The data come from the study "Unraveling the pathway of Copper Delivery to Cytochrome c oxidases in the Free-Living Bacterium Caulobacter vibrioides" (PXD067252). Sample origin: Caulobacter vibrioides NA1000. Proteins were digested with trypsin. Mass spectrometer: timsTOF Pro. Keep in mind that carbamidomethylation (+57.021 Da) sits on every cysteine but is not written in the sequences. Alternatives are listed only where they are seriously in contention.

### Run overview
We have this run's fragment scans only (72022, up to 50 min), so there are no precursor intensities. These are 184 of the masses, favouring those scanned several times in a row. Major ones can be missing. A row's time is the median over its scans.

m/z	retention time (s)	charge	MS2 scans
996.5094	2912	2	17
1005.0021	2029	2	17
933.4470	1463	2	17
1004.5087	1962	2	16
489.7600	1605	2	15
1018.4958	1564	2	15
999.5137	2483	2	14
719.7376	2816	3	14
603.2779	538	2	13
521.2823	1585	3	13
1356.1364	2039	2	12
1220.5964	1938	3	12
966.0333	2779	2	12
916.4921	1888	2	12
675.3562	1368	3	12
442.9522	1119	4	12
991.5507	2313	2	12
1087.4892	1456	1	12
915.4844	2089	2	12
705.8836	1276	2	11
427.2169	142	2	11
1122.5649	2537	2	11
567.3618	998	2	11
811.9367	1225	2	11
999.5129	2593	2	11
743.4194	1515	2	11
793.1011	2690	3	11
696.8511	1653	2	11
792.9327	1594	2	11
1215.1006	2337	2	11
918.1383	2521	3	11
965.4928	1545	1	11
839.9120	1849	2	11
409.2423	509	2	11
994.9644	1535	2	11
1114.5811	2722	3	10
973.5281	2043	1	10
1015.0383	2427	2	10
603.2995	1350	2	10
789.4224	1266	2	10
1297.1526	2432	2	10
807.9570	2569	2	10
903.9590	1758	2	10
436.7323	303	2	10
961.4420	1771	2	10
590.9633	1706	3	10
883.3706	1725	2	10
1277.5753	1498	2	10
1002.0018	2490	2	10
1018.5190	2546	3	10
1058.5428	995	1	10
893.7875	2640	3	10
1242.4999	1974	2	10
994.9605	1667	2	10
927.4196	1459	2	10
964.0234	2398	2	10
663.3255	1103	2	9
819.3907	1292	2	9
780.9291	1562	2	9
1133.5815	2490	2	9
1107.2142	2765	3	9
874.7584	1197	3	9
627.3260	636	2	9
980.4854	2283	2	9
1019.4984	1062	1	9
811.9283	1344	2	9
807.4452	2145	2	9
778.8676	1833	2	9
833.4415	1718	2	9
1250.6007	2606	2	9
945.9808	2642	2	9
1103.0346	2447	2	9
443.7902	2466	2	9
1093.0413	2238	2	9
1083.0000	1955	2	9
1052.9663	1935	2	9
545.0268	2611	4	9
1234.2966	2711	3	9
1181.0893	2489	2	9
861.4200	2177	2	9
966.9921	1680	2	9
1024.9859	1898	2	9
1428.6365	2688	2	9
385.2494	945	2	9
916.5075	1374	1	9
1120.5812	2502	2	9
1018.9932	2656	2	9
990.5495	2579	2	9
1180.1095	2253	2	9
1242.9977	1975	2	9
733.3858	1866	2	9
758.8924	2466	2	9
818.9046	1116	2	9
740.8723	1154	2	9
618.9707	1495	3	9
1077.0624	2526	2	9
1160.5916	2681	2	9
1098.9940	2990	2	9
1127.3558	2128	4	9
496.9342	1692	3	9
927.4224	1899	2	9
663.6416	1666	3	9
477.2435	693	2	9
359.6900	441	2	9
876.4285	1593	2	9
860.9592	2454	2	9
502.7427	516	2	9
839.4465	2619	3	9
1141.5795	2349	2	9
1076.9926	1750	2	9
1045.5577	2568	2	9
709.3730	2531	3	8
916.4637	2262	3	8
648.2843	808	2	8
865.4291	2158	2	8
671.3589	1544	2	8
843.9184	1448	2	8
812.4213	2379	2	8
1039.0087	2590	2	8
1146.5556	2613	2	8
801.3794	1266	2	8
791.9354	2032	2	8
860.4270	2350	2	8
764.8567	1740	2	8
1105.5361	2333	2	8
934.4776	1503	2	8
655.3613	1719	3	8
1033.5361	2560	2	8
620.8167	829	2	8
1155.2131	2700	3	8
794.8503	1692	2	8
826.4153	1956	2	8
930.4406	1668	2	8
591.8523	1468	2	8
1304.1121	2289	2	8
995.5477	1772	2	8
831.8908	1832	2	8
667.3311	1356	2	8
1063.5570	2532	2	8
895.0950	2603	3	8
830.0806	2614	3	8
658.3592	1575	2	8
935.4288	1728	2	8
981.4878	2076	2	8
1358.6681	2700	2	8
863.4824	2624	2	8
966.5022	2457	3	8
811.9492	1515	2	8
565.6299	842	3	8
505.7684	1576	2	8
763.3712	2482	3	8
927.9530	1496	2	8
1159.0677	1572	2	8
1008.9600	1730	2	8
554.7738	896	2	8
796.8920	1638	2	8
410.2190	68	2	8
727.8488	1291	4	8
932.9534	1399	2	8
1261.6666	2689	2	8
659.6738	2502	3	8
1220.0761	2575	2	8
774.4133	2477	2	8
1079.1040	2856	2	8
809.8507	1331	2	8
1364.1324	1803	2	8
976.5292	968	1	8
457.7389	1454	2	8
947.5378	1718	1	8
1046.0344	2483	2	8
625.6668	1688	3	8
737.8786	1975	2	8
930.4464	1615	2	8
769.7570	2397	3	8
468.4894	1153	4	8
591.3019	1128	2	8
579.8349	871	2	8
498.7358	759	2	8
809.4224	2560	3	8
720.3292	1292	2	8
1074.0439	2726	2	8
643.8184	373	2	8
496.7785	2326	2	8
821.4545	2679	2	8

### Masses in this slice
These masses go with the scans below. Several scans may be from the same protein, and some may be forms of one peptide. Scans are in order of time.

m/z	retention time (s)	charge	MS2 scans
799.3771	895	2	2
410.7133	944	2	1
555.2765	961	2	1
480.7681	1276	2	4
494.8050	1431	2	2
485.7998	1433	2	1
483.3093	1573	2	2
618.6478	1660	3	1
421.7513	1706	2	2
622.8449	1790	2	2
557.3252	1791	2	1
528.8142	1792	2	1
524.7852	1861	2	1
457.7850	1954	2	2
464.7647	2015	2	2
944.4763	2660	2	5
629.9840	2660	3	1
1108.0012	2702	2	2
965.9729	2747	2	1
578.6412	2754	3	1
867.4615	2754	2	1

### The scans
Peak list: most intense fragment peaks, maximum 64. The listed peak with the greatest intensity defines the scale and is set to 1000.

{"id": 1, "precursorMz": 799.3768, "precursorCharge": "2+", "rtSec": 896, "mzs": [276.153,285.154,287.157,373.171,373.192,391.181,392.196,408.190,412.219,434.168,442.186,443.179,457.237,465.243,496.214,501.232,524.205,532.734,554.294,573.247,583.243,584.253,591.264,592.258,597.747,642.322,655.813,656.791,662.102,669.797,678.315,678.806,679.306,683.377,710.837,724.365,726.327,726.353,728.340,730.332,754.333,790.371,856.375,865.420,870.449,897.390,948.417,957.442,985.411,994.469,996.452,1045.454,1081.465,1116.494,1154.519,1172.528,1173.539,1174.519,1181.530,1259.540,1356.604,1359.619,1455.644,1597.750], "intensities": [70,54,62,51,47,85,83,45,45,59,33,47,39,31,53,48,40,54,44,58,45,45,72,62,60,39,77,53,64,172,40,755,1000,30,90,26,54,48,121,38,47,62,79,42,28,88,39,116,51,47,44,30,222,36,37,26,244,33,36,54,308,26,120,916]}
Best candidate: AAVPSGASTGAHEAN(deam)EK
Match probability: 95%
Source protein: Enolase (eno, B8GW68)
Peak identities: 276.15 (y2); 373.17 (y3-H2O); 391.18 (y3); 465.24 (b6-H2O); 501.23 (int PSGAST); 554.29 (b7); 573.25 (y5-H2O); 591.26 (y5); 669.80 (y14-H2O²⁺); 678.81 (y14²⁺); 679.31 (y14²⁺ M+1); 724.37 (b9-H2O); 726.33 (b16²⁺); 728.34 (y15²⁺); 790.37 (precursor-H2O²⁺); 856.38 (y8); 870.45 (b11); 957.44 (y9); 1154.52 (y12-H2O); 1172.53 (y12); 1259.54 (y13); 1356.60 (y14); 1455.64 (y15); 1597.75 (precursor)

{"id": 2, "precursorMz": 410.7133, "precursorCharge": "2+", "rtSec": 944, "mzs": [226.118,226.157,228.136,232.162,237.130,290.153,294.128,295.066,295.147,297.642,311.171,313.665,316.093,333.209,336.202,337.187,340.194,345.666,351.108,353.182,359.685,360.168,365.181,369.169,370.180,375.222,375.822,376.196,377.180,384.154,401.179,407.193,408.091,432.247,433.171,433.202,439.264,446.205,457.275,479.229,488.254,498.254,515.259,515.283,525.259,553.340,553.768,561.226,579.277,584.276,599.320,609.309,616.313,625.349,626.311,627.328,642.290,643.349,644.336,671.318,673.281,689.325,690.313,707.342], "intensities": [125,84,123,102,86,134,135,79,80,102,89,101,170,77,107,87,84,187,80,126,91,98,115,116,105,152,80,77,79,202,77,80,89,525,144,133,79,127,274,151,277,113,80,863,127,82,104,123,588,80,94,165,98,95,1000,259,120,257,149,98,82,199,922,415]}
Best candidate: LQM(ox)GLDK
Match probability: 98%
Source protein: Enolase (eno, B8GW68)
Peak identities: 345.67 (y6-NH3²⁺); 375.22 (y3); 432.25 (y4); 433.17 (int M(ox)GLD); 446.21 (b4); 515.28 (y5-CH4SO); 579.28 (y5); 689.33 (y6-H2O); 690.31 (y6-NH3); 707.34 (y6)

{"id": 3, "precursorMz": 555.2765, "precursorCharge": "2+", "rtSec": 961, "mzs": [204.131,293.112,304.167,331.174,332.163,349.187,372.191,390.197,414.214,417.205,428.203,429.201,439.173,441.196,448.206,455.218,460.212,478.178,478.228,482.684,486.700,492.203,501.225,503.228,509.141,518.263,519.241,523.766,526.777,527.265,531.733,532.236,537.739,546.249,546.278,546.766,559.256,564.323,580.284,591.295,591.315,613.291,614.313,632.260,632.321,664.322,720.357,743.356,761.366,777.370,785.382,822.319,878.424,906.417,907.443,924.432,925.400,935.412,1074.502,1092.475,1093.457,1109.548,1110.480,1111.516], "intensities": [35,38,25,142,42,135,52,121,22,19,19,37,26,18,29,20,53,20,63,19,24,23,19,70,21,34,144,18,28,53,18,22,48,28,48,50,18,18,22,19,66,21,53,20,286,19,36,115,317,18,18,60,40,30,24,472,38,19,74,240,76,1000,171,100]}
Best candidate: GKYELEGEGK
Match probability: 99%
Source protein: Enolase (eno, B8GW68)
Peak identities: 204.13 (y2); 293.11 (int YE); 331.17 (b3-H2O); 332.16 (b3-NH3); 349.19 (b3); 372.19 (y4-H2O); 390.20 (y4); 429.20 (int ELEG); 460.21 (b4-H2O); 478.23 (b4); 501.23 (y5-H2O); 519.24 (y5); 546.28 (precursor-H2O²⁺); 546.77 (precursor-NH3²⁺); 591.32 (b5); 614.31 (y6-H2O); 632.32 (y6); 720.36 (b6); 743.36 (y7-H2O); 761.37 (y7); 777.37 (b7); 878.42 (a8); 906.42 (b8); 924.43 (y8); 1109.55 (precursor)

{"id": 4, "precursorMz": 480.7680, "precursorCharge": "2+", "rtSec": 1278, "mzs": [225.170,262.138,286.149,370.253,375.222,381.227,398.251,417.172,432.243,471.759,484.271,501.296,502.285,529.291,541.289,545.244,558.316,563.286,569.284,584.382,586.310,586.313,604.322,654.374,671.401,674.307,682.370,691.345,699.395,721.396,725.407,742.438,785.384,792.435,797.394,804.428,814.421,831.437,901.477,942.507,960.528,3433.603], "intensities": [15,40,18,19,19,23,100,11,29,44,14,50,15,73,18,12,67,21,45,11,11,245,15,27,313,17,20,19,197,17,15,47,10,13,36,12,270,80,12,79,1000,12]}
Against scan 2, this peptide measures about 140.11 Da heavier. Shared peaks include scan 2's y3 and y4. Moved by the same mass: scan 2's b4 to 586.31 (b5 here).
Best candidate: RLQMGLDK
Match probability: 99%
Source protein: Enolase (eno, B8GW68)
Peak identities: 262.14 (y2); 370.25 (a3); 375.22 (y3); 381.23 (b3-NH3); 398.25 (b3); 432.24 (y4); 471.76 (precursor-H2O²⁺); 501.30 (a4); 529.29 (b4); 558.32 (a5); 563.29 (y5); 569.28 (b5-NH3); 586.31 (b5); 671.40 (a6); 682.37 (b6-NH3); 691.35 (y6); 699.40 (b6); 797.39 (b7-NH3); 804.43 (y7); 814.42 (b7); 960.53 (precursor)

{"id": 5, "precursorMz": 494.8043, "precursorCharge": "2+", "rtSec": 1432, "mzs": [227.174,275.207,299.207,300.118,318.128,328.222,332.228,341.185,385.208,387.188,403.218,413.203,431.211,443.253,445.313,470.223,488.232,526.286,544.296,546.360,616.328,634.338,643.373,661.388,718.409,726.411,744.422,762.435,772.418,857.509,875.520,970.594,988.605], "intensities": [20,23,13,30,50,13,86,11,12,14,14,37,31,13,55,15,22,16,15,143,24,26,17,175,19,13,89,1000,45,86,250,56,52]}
Best candidate: LLTDTLGKK
Match probability: 99%
Source protein: Enolase (eno, B8GW68)
Peak identities: 227.17 (b2); 275.21 (y2); 299.21 (int LGK); 300.12 (int TDT-H2O); 318.13 (int TDT); 328.22 (b3); 332.23 (y3); 387.19 (int DTLG); 431.21 (int LTDT); 443.25 (b4); 445.31 (y4); 526.29 (b5-H2O); 544.30 (b5); 546.36 (y5); 643.37 (y6-H2O); 661.39 (y6); 744.42 (y7-H2O); 762.44 (y7); 857.51 (y8-H2O); 875.52 (y8); 988.61 (precursor)

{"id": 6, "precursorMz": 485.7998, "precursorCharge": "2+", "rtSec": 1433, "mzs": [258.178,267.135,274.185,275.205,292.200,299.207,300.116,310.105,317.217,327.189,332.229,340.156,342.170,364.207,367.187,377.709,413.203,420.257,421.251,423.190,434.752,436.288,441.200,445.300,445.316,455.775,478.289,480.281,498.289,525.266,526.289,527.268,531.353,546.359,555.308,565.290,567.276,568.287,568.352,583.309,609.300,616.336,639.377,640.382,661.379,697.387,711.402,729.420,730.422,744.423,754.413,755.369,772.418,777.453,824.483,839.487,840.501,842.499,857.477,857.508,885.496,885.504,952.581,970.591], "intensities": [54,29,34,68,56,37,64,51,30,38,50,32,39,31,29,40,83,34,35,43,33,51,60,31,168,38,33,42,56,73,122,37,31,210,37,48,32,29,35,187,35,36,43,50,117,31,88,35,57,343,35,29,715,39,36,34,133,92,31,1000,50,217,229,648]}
Compared with scan 5, the neutral mass is about 18.01 Da lighter. Recurring here: that scan's y2, y3, y4, y5 and y6. Shifted by that mass: that scan's b5 to 526.29, y7 to 744.42, y8 to 857.51.
Best candidate: LLT(-h2o)DTLGKK
Match probability: 90%
Source protein: Enolase (eno, B8GW68)
Peak identities: 258.18 (y2-NH3); 275.21 (y2); 292.20 (b3-H2O); 299.21 (int LGK); 300.12 (int T(-h2o)DT); 332.23 (y3); 364.21 (y7-NH3²⁺); 413.20 (int LT(-h2o)DT); 420.26 (y8-H2O²⁺); 445.32 (y4); 498.29 (a5); 526.29 (b5); 546.36 (y5); 639.38 (b6); 661.38 (y6); 744.42 (y7); 824.48 (b8); 839.49 (y8-H2O); 857.51 (y8); 970.59 (precursor)

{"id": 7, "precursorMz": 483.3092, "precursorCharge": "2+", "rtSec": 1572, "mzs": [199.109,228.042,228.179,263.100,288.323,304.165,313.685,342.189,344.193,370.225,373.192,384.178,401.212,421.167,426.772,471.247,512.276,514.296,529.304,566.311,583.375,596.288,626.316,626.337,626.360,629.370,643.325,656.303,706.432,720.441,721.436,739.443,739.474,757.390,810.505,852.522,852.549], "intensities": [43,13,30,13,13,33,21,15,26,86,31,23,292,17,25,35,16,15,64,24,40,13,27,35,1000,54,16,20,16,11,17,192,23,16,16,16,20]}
Best candidate: LLLPKPER
Match probability: 99%
Source protein: Segregation and condensation protein A (scpA, A0A0H3C8X5)
Peak identities: 304.17 (y2); 313.69 (y5²⁺); 370.23 (y6²⁺); 401.21 (y3); 426.77 (y7²⁺); 512.28 (y4-NH3); 529.30 (y4); 626.36 (y5); 721.44 (y6-H2O); 739.44 (y6); 852.52 (y7)

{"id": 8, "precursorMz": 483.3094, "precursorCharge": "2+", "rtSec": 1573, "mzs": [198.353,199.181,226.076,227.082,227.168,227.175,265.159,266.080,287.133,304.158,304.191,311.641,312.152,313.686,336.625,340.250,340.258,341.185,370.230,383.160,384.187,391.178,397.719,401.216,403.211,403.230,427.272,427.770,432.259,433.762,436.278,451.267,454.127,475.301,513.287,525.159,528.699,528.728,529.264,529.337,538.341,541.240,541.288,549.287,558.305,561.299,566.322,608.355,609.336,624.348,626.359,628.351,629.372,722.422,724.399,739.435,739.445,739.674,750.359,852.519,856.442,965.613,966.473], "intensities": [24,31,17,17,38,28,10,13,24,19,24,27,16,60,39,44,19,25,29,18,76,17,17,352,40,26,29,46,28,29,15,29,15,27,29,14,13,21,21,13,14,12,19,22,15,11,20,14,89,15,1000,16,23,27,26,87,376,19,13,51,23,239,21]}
Same precursor as scan 7 and at about the same time. Recurring here: scan 7's y2, y3, y5, y5²⁺, y6, y6²⁺ and y7.
Best candidate: LLLPKPER
Match probability: 99%
Source protein: Segregation and condensation protein A (scpA, A0A0H3C8X5)
Peak identities: 199.18 (a2); 227.18 (b2); 265.16 (y4²⁺); 287.13 (y2-NH3); 304.16 (y2); 313.69 (y5²⁺); 340.26 (b3); 370.23 (y6²⁺); 384.19 (y3-NH3); 401.22 (y3); 608.36 (y5-H2O); 609.34 (y5-NH3); 626.36 (y5); 722.42 (y6-NH3); 739.45 (y6); 852.52 (y7); 965.61 (precursor)

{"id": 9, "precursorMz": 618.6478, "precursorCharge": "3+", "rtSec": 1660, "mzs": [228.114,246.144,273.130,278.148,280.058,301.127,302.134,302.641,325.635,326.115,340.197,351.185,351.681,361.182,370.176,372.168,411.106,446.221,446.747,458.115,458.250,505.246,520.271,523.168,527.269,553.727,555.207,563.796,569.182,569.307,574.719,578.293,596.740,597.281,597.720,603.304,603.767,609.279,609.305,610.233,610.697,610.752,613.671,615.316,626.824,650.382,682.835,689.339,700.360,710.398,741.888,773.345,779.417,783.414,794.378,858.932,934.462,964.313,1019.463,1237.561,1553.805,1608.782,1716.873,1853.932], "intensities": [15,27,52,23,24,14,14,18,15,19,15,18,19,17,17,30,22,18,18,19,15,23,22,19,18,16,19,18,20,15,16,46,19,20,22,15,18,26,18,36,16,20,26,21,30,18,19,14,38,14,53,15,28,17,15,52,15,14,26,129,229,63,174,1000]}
Best candidate: HYAPRPPTAYPLEDAR
Match probability: 99%
Source protein: Segregation and condensation protein A (scpA, A0A0H3C8X5)
Peak identities: 273.13 (a2); 301.13 (b2); 361.18 (y3); 372.17 (b3); 603.30 (y5); 615.32 (y11²⁺); 700.36 (y6); 741.89 (y13²⁺); 858.93 (y15²⁺); 934.46 (y8); 1553.81 (y14); 1608.78 (b14); 1716.87 (y15); 1853.93 (precursor)

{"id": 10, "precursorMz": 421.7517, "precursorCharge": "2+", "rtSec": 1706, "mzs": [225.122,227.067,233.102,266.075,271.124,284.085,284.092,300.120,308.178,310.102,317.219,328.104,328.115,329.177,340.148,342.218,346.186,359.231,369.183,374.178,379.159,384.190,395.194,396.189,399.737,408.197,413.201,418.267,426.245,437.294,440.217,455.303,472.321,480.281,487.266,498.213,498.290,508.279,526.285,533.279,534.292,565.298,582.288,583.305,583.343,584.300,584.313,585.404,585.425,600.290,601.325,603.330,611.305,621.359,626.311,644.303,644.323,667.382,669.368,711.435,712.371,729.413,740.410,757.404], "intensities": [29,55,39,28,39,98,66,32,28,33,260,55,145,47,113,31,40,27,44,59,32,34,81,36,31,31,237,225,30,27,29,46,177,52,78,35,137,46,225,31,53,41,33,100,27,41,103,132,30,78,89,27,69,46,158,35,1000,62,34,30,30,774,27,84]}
Best candidate: unassigned

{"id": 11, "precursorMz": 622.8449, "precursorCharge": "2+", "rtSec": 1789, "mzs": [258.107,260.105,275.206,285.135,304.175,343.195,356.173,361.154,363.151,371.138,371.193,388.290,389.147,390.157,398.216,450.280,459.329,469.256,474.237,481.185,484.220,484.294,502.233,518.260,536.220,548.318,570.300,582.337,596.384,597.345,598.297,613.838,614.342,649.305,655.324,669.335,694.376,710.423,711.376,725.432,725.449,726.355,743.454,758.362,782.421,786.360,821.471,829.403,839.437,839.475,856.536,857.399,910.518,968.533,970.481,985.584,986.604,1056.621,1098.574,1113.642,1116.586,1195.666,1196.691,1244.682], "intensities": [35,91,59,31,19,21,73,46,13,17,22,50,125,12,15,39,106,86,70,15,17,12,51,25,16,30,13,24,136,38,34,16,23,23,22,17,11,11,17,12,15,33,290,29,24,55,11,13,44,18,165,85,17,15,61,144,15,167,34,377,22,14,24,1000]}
Best candidate: MGAEIFHALKK
Match probability: 99%
Source protein: Enolase (eno, B8GW68)
Peak identities: 258.11 (int GAE); 260.11 (b3); 275.21 (y2); 285.14 (int FH); 356.17 (int FHA); 361.15 (a4); 371.14 (b4-H2O); 371.19 (int GAEI); 388.29 (y3); 389.15 (b4); 398.22 (int IFH); 450.28 (int HALK); 459.33 (y4); 469.26 (int IFHA); 474.24 (a5); 484.22 (b5-H2O); 484.29 (y8-H2O²⁺); 502.23 (b5); 548.32 (y10-H2O²⁺); 596.38 (y5); 613.84 (precursor-H2O²⁺); 614.34 (precursor-H2O²⁺ M+1); 649.31 (b6); 743.45 (y6); 758.36 (a7); 786.36 (b7); 829.40 (a8); 856.54 (y7); 857.40 (b8); 970.48 (b9); 985.58 (y8); 1056.62 (y9); 1098.57 (b10); 1113.64 (y10); 1244.68 (precursor)

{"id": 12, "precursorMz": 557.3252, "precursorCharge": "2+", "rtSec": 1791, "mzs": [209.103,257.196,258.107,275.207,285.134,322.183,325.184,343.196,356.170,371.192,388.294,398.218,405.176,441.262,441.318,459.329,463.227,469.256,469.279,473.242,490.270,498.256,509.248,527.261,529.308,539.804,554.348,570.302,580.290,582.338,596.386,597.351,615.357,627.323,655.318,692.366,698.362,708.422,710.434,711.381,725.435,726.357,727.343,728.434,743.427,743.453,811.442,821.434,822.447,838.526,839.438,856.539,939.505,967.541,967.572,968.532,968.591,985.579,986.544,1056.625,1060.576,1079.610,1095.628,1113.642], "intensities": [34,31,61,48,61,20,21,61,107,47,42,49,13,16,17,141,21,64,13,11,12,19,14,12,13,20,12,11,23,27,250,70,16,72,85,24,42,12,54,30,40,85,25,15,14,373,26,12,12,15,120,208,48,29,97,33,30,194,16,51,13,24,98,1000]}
Compared with scan 11, the neutral mass is about 131.04 Da lighter. Shared peaks include that scan's y2, y3, y4, y5, y6, y7, y8 and y9. Moved by the same mass: scan 11's b4 to 258.11 (b3 here), b5 to 371.19 (b4 here), b7 to 655.32 (b6 here), b8 to 726.36 (b7 here), b9 to 839.44 (b8 here).
Best candidate: GAEIFHALKK
Match probability: 99%
Source protein: Enolase (eno, B8GW68)
Peak identities: 209.10 (int HA); 257.20 (y2-H2O); 258.11 (b3); 275.21 (y2); 285.13 (int FH); 343.20 (a4); 356.17 (int FHA); 371.19 (b4); 388.29 (y3); 398.22 (int IFH); 441.32 (y4-H2O); 459.33 (y4); 469.26 (int IFHA); 527.26 (int EIFH); 596.39 (y5); 627.32 (a6); 655.32 (b6); 698.36 (a7); 726.36 (b7); 743.45 (y6); 811.44 (a8); 821.43 (b8-H2O); 839.44 (b8); 856.54 (y7); 967.54 (b9); 967.57 (y8-H2O); 985.58 (y8); 1056.63 (y9); 1113.64 (precursor)

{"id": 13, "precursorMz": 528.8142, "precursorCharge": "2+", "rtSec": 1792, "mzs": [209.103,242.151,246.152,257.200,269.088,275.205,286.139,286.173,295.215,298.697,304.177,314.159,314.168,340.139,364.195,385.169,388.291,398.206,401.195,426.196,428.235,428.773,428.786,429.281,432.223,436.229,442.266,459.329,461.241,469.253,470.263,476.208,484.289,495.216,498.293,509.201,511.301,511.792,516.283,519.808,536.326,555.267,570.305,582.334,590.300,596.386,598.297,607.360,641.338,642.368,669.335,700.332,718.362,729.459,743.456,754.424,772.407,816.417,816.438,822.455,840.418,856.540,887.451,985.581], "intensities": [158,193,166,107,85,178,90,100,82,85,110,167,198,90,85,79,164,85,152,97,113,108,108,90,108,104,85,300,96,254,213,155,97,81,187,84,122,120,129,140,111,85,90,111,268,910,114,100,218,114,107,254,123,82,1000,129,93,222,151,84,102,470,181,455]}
Against scan 12, the neutral mass is about 57.02 Da lighter. The peaks in common include scan 12's y2, y3, y4, y5, y6, y7 and y8. Moved by the same mass: that scan's b4 to 314.17 (b3 here), b6 to 598.30 (b5 here), b7 to 669.34 (b6 here).
Best candidate: AEIFHALKK
Match probability: 99%
Source protein: Enolase (eno, B8GW68)
Peak identities: 209.10 (int HA); 275.21 (y2); 286.17 (a3); 298.70 (y5²⁺); 314.17 (b3); 388.29 (y3); 428.77 (y7²⁺); 459.33 (y4); 461.24 (b4); 469.25 (int IFHA); 484.29 (y8-H2O²⁺); 519.81 (precursor-H2O²⁺); 570.31 (a5); 596.39 (y5); 598.30 (b5); 641.34 (a6); 669.34 (b6); 743.46 (y6); 856.54 (y7); 985.58 (y8)

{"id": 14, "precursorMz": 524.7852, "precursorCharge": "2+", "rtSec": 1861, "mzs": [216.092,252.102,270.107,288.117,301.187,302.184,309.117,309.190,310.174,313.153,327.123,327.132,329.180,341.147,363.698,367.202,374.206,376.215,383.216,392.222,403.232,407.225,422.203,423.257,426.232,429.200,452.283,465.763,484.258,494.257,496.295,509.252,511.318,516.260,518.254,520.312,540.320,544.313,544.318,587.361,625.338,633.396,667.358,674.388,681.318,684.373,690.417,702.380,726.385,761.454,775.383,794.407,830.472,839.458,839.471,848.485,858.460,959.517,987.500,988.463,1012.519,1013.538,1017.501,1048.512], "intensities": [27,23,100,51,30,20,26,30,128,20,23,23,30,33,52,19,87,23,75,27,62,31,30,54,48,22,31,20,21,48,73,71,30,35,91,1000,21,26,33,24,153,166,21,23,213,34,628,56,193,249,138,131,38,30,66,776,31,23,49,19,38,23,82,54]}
Best candidate: AESAGLPLYK
Match probability: 99%
Source protein: Enolase (eno, B8GW68)
Peak identities: 270.11 (b3-H2O); 288.12 (b3); 310.17 (y2); 329.18 (int SAGL); 341.15 (b4-H2O); 374.21 (int PLY); 423.26 (y3); 520.31 (y4); 633.40 (y5); 690.42 (y6); 761.45 (y7); 830.47 (y8-H2O); 848.49 (y8); 959.52 (y9-H2O)

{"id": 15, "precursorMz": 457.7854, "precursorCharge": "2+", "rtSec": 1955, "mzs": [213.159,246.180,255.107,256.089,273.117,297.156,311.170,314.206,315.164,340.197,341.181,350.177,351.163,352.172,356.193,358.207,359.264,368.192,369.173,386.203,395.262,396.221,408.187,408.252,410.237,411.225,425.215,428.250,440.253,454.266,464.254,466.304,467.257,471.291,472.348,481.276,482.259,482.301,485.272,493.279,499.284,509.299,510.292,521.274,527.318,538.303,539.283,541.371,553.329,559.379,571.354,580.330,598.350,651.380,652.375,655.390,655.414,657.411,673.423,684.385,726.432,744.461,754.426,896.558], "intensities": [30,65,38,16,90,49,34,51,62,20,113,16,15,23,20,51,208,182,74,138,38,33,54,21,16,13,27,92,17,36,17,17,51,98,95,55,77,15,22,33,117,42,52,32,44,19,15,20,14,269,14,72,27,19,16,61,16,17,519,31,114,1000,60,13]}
Best candidate: GLANSILVK
Match probability: 99%
Source protein: Enolase (eno, B8GW68)
Peak identities: 213.16 (int LV); 246.18 (y2); 255.11 (int ANS-H2O); 273.12 (int ANS); 297.16 (int NSI-H2O); 314.21 (int SIL); 315.16 (int NSI); 356.19 (b4); 359.26 (y3); 386.20 (int LANS); 425.22 (b5-H2O); 428.25 (int NSIL); 472.35 (y4); 538.30 (b6-H2O); 539.28 (b6-NH3); 541.37 (y5-H2O); 559.38 (y5); 651.38 (b7-H2O); 655.41 (y6-H2O); 673.42 (y6); 744.46 (y7)

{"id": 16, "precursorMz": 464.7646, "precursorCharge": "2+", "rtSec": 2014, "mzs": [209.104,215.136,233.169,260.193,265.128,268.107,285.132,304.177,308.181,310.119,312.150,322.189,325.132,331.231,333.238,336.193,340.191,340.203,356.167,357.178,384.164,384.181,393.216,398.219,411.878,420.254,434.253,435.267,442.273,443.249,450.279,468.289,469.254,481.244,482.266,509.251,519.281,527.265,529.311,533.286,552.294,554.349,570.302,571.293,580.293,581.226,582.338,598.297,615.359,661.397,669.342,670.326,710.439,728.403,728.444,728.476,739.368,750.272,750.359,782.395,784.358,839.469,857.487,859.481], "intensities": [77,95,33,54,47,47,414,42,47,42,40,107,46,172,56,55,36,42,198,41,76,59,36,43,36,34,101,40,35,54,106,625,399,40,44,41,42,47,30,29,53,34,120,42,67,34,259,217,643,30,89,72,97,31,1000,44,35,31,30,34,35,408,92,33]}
Relative to scan 13, this peptide measures about 128.10 Da lighter. Recurring here: scan 13's b5 and b6. Moved by the same mass: that scan's y3 to 260.19 (y2 here), y4 to 331.23 (y3 here), y5 to 468.29 (y4 here), y6 to 615.36 (y5 here), y7 to 728.44 (y6 here).
Best candidate: AEIFHALK
Match probability: 99%
Source protein: Enolase (eno, B8GW68)
Peak identities: 209.10 (int HA); 260.19 (y2); 285.13 (int FH); 308.18 (y5²⁺); 322.19 (int HAL); 331.23 (y3); 398.22 (int IFH); 450.28 (y4-H2O); 468.29 (y4); 469.25 (int IFHA); 570.30 (a5); 580.29 (b5-H2O); 598.30 (b5); 615.36 (y5); 669.34 (b6); 728.44 (y6); 839.47 (y7-H2O); 857.49 (y7)

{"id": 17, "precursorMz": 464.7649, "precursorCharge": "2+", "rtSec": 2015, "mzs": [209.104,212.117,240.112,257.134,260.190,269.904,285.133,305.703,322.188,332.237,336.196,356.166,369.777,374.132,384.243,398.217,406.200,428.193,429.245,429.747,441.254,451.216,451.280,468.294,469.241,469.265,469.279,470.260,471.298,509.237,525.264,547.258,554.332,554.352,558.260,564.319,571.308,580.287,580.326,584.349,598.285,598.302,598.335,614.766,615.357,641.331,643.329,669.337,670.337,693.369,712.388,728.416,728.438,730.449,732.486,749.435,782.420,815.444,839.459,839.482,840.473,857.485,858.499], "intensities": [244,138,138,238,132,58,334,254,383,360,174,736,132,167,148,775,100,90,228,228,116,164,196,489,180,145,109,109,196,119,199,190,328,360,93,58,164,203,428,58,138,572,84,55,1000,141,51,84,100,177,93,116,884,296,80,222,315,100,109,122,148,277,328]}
Same precursor as scan 16 and at about the same time. Shared peaks include that scan's b5, b6, y4, y5, y6 and y7.
Best candidate: AEIFHALK
Match probability: 99%
Source protein: Enolase (eno, B8GW68)
Peak identities: 322.19 (int HAL); 398.22 (int IFH); 429.25 (y7²⁺); 429.75 (y7²⁺ M+1); 468.29 (y4); 580.29 (b5-H2O); 598.30 (b5); 598.34 (y5-NH3); 615.36 (y5); 669.34 (b6); 728.44 (y6); 782.42 (b7); 839.48 (y7-H2O); 840.47 (y7-NH3); 857.49 (y7)

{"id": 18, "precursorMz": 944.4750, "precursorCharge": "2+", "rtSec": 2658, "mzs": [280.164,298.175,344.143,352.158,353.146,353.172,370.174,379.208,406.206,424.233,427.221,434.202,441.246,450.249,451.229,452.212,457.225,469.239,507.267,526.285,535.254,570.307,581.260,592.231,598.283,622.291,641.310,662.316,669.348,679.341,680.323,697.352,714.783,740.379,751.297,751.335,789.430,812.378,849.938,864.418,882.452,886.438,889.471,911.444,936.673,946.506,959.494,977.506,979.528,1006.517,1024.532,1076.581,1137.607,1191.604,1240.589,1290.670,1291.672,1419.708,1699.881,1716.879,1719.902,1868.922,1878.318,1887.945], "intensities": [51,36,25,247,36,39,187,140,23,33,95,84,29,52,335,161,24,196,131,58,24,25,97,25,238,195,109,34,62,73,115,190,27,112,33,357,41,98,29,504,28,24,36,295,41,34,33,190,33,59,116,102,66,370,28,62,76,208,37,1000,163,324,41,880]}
Best candidate: GNPTVEVDVILEDGAFGR
Match probability: 99%
Source protein: Enolase (eno, B8GW68)
Peak identities: 280.16 (int PTV-H2O); 298.18 (int PTV); 344.14 (int EVD); 352.16 (b4-H2O); 353.15 (b4-NH3); 370.17 (b4); 379.21 (y3); 427.22 (int PTVE); 441.25 (a5); 450.25 (y4); 451.23 (b5-H2O); 452.21 (b5-NH3); 469.24 (b5); 507.27 (y5); 526.29 (int PTVEV); 581.26 (b6-NH3); 598.28 (b6); 622.29 (y6); 641.31 (int PTVEVD); 679.34 (b7-H2O); 680.32 (b7-NH3); 697.35 (b7); 751.34 (y7); 812.38 (b8); 849.94 (y16-H2O²⁺); 864.42 (y8); 911.44 (b9); 959.49 (y9-H2O); 977.51 (y9); 1006.52 (b10-H2O); 1024.53 (b10); 1076.58 (y10); 1137.61 (b11); 1191.60 (y11); 1290.67 (y12); 1291.67 (y12 M+1); 1419.71 (y13); 1716.88 (y16); 1887.95 (precursor)

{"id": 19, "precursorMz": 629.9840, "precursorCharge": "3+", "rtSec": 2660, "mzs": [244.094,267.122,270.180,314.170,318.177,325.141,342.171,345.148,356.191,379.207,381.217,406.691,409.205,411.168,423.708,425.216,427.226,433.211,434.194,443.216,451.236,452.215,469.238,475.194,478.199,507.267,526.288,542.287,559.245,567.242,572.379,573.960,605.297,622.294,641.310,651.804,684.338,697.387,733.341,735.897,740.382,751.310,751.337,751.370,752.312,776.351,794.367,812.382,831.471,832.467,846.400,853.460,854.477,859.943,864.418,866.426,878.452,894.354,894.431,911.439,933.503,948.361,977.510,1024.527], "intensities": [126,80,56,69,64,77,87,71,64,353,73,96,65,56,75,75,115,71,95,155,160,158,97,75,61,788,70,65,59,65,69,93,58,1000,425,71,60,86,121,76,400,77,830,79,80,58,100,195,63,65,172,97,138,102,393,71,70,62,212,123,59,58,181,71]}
The same neutral mass as scan 18, at another charge and at about the same time. Recurring here: scan 18's b9, b10, y3, y5, y6, y7, y8 and y9.
Best candidate: GNPTVEVDVILEDGAFGR
Match probability: 90%
Source protein: Enolase (eno, B8GW68)
Peak identities: 244.09 (int DGA); 314.17 (int VDV); 379.21 (y3); 423.71 (y8-H2O²⁺); 433.21 (y4-NH3); 443.22 (int VEVD); 451.24 (b5-H2O); 452.22 (b5-NH3); 469.24 (b5); 507.27 (y5); 526.29 (int PTVEV); 622.29 (y6); 641.31 (int PTVEVD); 751.34 (y7); 751.37 (y14-NH3²⁺); 794.37 (b8-H2O); 812.38 (b8); 846.40 (y8-H2O); 864.42 (y8); 894.43 (b9-NH3); 911.44 (b9); 977.51 (y9); 1024.53 (b10)

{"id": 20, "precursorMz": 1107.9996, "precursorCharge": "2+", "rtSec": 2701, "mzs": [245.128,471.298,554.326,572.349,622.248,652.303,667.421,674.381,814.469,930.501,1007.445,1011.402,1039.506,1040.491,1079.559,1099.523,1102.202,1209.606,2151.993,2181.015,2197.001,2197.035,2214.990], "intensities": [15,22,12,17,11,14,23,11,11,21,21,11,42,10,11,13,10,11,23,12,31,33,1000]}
Best candidate: FPILTIEDGM(ox)AEDDFDGWK
Match probability: 90%
Source protein: Enolase (eno, B8GW68)
Peak identities: 245.13 (b2); 471.30 (b4); 554.33 (b5-H2O); 572.35 (b5); 652.30 (y5); 667.42 (b6-H2O); 814.47 (b7); 1011.40 (y8); 2214.99 (precursor)
Probably co-isolated: TYNNEANTVAVSDYATVDLR/2 at m/z 1108.53, with 622.25 (b5); 674.38 (y6); 1007.45 (b9); 1039.51 (y9); 1209.61 (y11)

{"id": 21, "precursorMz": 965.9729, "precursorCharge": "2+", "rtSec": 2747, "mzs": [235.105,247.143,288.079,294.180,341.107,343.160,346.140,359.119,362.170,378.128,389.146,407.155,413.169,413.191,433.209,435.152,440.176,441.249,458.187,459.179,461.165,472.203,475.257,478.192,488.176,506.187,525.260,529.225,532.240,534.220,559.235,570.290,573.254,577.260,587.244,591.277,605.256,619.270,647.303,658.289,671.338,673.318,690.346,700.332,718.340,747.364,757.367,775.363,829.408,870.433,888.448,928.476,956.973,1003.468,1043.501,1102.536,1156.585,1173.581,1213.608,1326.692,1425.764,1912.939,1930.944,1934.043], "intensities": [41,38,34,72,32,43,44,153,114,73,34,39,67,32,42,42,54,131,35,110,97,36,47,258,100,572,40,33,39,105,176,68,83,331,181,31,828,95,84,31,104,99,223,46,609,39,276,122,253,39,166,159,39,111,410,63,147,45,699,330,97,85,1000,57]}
Best candidate: AGDDFVLGLDVASTEFFK
Match probability: 99%
Source protein: Enolase (eno, B8GW68)
Peak identities: 247.14 (int FV); 294.18 (y2); 341.11 (b4-H2O); 359.12 (b4); 362.17 (int DFV); 378.13 (int DDF); 435.15 (int GDDF); 441.25 (y3); 475.26 (int DFVL); 478.19 (a5); 488.18 (b5-H2O); 506.19 (b5); 570.29 (y4); 577.26 (a6); 587.24 (b6-H2O); 605.26 (b6); 671.34 (y5); 690.35 (a7); 700.33 (b7-H2O); 718.34 (b7); 747.36 (a8); 775.36 (b8); 829.41 (y7); 870.43 (b9-H2O); 888.45 (b9); 928.48 (y8); 956.97 (precursor-H2O²⁺); 1003.47 (b10); 1043.50 (y9); 1102.54 (b11); 1156.59 (y10); 1173.58 (b12); 1213.61 (y11); 1326.69 (y12); 1425.76 (y13); 1930.94 (precursor)

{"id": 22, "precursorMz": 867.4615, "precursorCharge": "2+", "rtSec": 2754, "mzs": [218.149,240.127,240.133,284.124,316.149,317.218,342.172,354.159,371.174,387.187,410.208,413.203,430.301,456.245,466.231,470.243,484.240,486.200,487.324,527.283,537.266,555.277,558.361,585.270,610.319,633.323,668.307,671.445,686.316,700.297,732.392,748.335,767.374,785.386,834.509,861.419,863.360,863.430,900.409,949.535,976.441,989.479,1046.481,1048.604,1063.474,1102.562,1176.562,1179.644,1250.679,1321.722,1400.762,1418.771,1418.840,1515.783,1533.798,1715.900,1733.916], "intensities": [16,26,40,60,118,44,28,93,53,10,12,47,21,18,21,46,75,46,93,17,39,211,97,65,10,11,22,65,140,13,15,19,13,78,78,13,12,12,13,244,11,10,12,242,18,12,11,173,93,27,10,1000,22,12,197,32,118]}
Best candidate: SLDPAAMVDYLAGLVAK
Match probability: 99%
Source protein: Enolase (eno, B8GW68)
Peak identities: 218.15 (y2); 240.13 (int PAA); 284.12 (int DPA); 316.15 (b3); 317.22 (y3); 371.17 (int PAAM); 413.20 (b4); 430.30 (y4); 456.25 (a5); 466.23 (b5-H2O); 470.24 (int PAAMV); 484.24 (b5); 487.32 (y5); 527.28 (a6); 537.27 (b6-H2O); 555.28 (b6); 558.36 (y6); 585.27 (int PAAMVD); 668.31 (b7-H2O); 671.45 (y7); 686.32 (b7); 767.37 (b8-H2O); 785.39 (b8); 834.51 (y8); 900.41 (b9); 949.54 (y9); 1048.60 (y10); 1063.47 (b10); 1176.56 (b11); 1179.64 (y11); 1250.68 (y12); 1321.72 (y13); 1400.76 (y14-H2O); 1418.77 (y14); 1515.78 (y15-H2O); 1533.80 (y15); 1733.92 (precursor)

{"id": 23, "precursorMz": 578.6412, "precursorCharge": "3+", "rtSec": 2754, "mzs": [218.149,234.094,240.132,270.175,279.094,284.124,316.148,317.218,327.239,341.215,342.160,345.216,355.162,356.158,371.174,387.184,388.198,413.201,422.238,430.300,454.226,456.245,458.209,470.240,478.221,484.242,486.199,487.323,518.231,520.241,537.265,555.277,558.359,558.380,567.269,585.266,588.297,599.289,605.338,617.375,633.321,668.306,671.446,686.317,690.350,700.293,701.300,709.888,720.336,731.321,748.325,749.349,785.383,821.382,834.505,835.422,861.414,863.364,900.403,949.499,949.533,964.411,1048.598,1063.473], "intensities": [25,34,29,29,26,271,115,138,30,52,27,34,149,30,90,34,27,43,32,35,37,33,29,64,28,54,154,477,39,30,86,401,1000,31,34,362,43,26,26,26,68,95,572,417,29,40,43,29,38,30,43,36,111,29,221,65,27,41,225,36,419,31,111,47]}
The same neutral mass as scan 22, at another charge and at about the same time. Recurring here: scan 22's y3, y4, y5, y6, y7, y8, y9 and y10.
Best candidate: SLDPAAMVDYLAGLVAK
Match probability: 99%
Source protein: Enolase (eno, B8GW68)
Peak identities: 218.15 (y2); 240.13 (int PAA); 284.12 (int DPA); 316.15 (b3); 317.22 (y3); 341.22 (int AGLV); 355.16 (int DPAA); 371.17 (int PAAM); 413.20 (b4); 430.30 (y4); 456.25 (a5); 470.24 (int PAAMV); 484.24 (b5); 487.32 (y5); 537.27 (b6-H2O); 555.28 (b6); 558.36 (y6); 585.27 (int PAAMVD); 668.31 (b7-H2O); 671.45 (y7); 686.32 (b7); 709.89 (y14²⁺); 785.38 (b8); 834.51 (y8); 900.40 (b9); 949.53 (y9); 1048.60 (y10); 1063.47 (b10)

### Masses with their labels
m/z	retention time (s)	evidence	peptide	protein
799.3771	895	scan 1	AAVPSGASTGAHEAN(deam)EK	eno
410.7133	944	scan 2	LQM(ox)GLDK	eno
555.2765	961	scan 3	GKYELEGEGK	eno
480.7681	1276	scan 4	RLQMGLDK	eno
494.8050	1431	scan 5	LLTDTLGKK	eno
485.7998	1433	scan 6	LLT(-h2o)DTLGKK	eno
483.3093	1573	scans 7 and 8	LLLPKPER	scpA
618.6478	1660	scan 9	HYAPRPPTAYPLEDAR	scpA
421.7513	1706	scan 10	unassigned	-
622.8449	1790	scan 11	MGAEIFHALKK	eno
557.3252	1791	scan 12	GAEIFHALKK	eno
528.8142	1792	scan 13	AEIFHALKK	eno
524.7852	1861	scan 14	AESAGLPLYK	eno
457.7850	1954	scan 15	GLANSILVK	eno
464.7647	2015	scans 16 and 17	AEIFHALK	eno
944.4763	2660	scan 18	GNPTVEVDVILEDGAFGR	eno
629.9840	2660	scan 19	GNPTVEVDVILEDGAFGR	eno
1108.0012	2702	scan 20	FPILTIEDGM(ox)AEDDFDGWK	eno
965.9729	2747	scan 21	AGDDFVLGLDVASTEFFK	eno
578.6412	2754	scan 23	SLDPAAMVDYLAGLVAK	eno
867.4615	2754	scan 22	SLDPAAMVDYLAGLVAK	eno

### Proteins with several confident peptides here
- Scans 1, 2, 3, 4, 5, 6, 11, 12, 13, 14, 15, 16, 17, 18, 19, 20, 21, 22 and 23: 15 peptides of Enolase (eno, B8GW68). These scans cover residues 17-51, 123-132, 181-191, 233-250, 252-306 and 321-337 of its 426 residues.
- Scans 7, 8 and 9: 2 peptides of Segregation and condensation protein A (scpA, A0A0H3C8X5). These scans cover residues 93-100 and 181-196 of its 274 residues.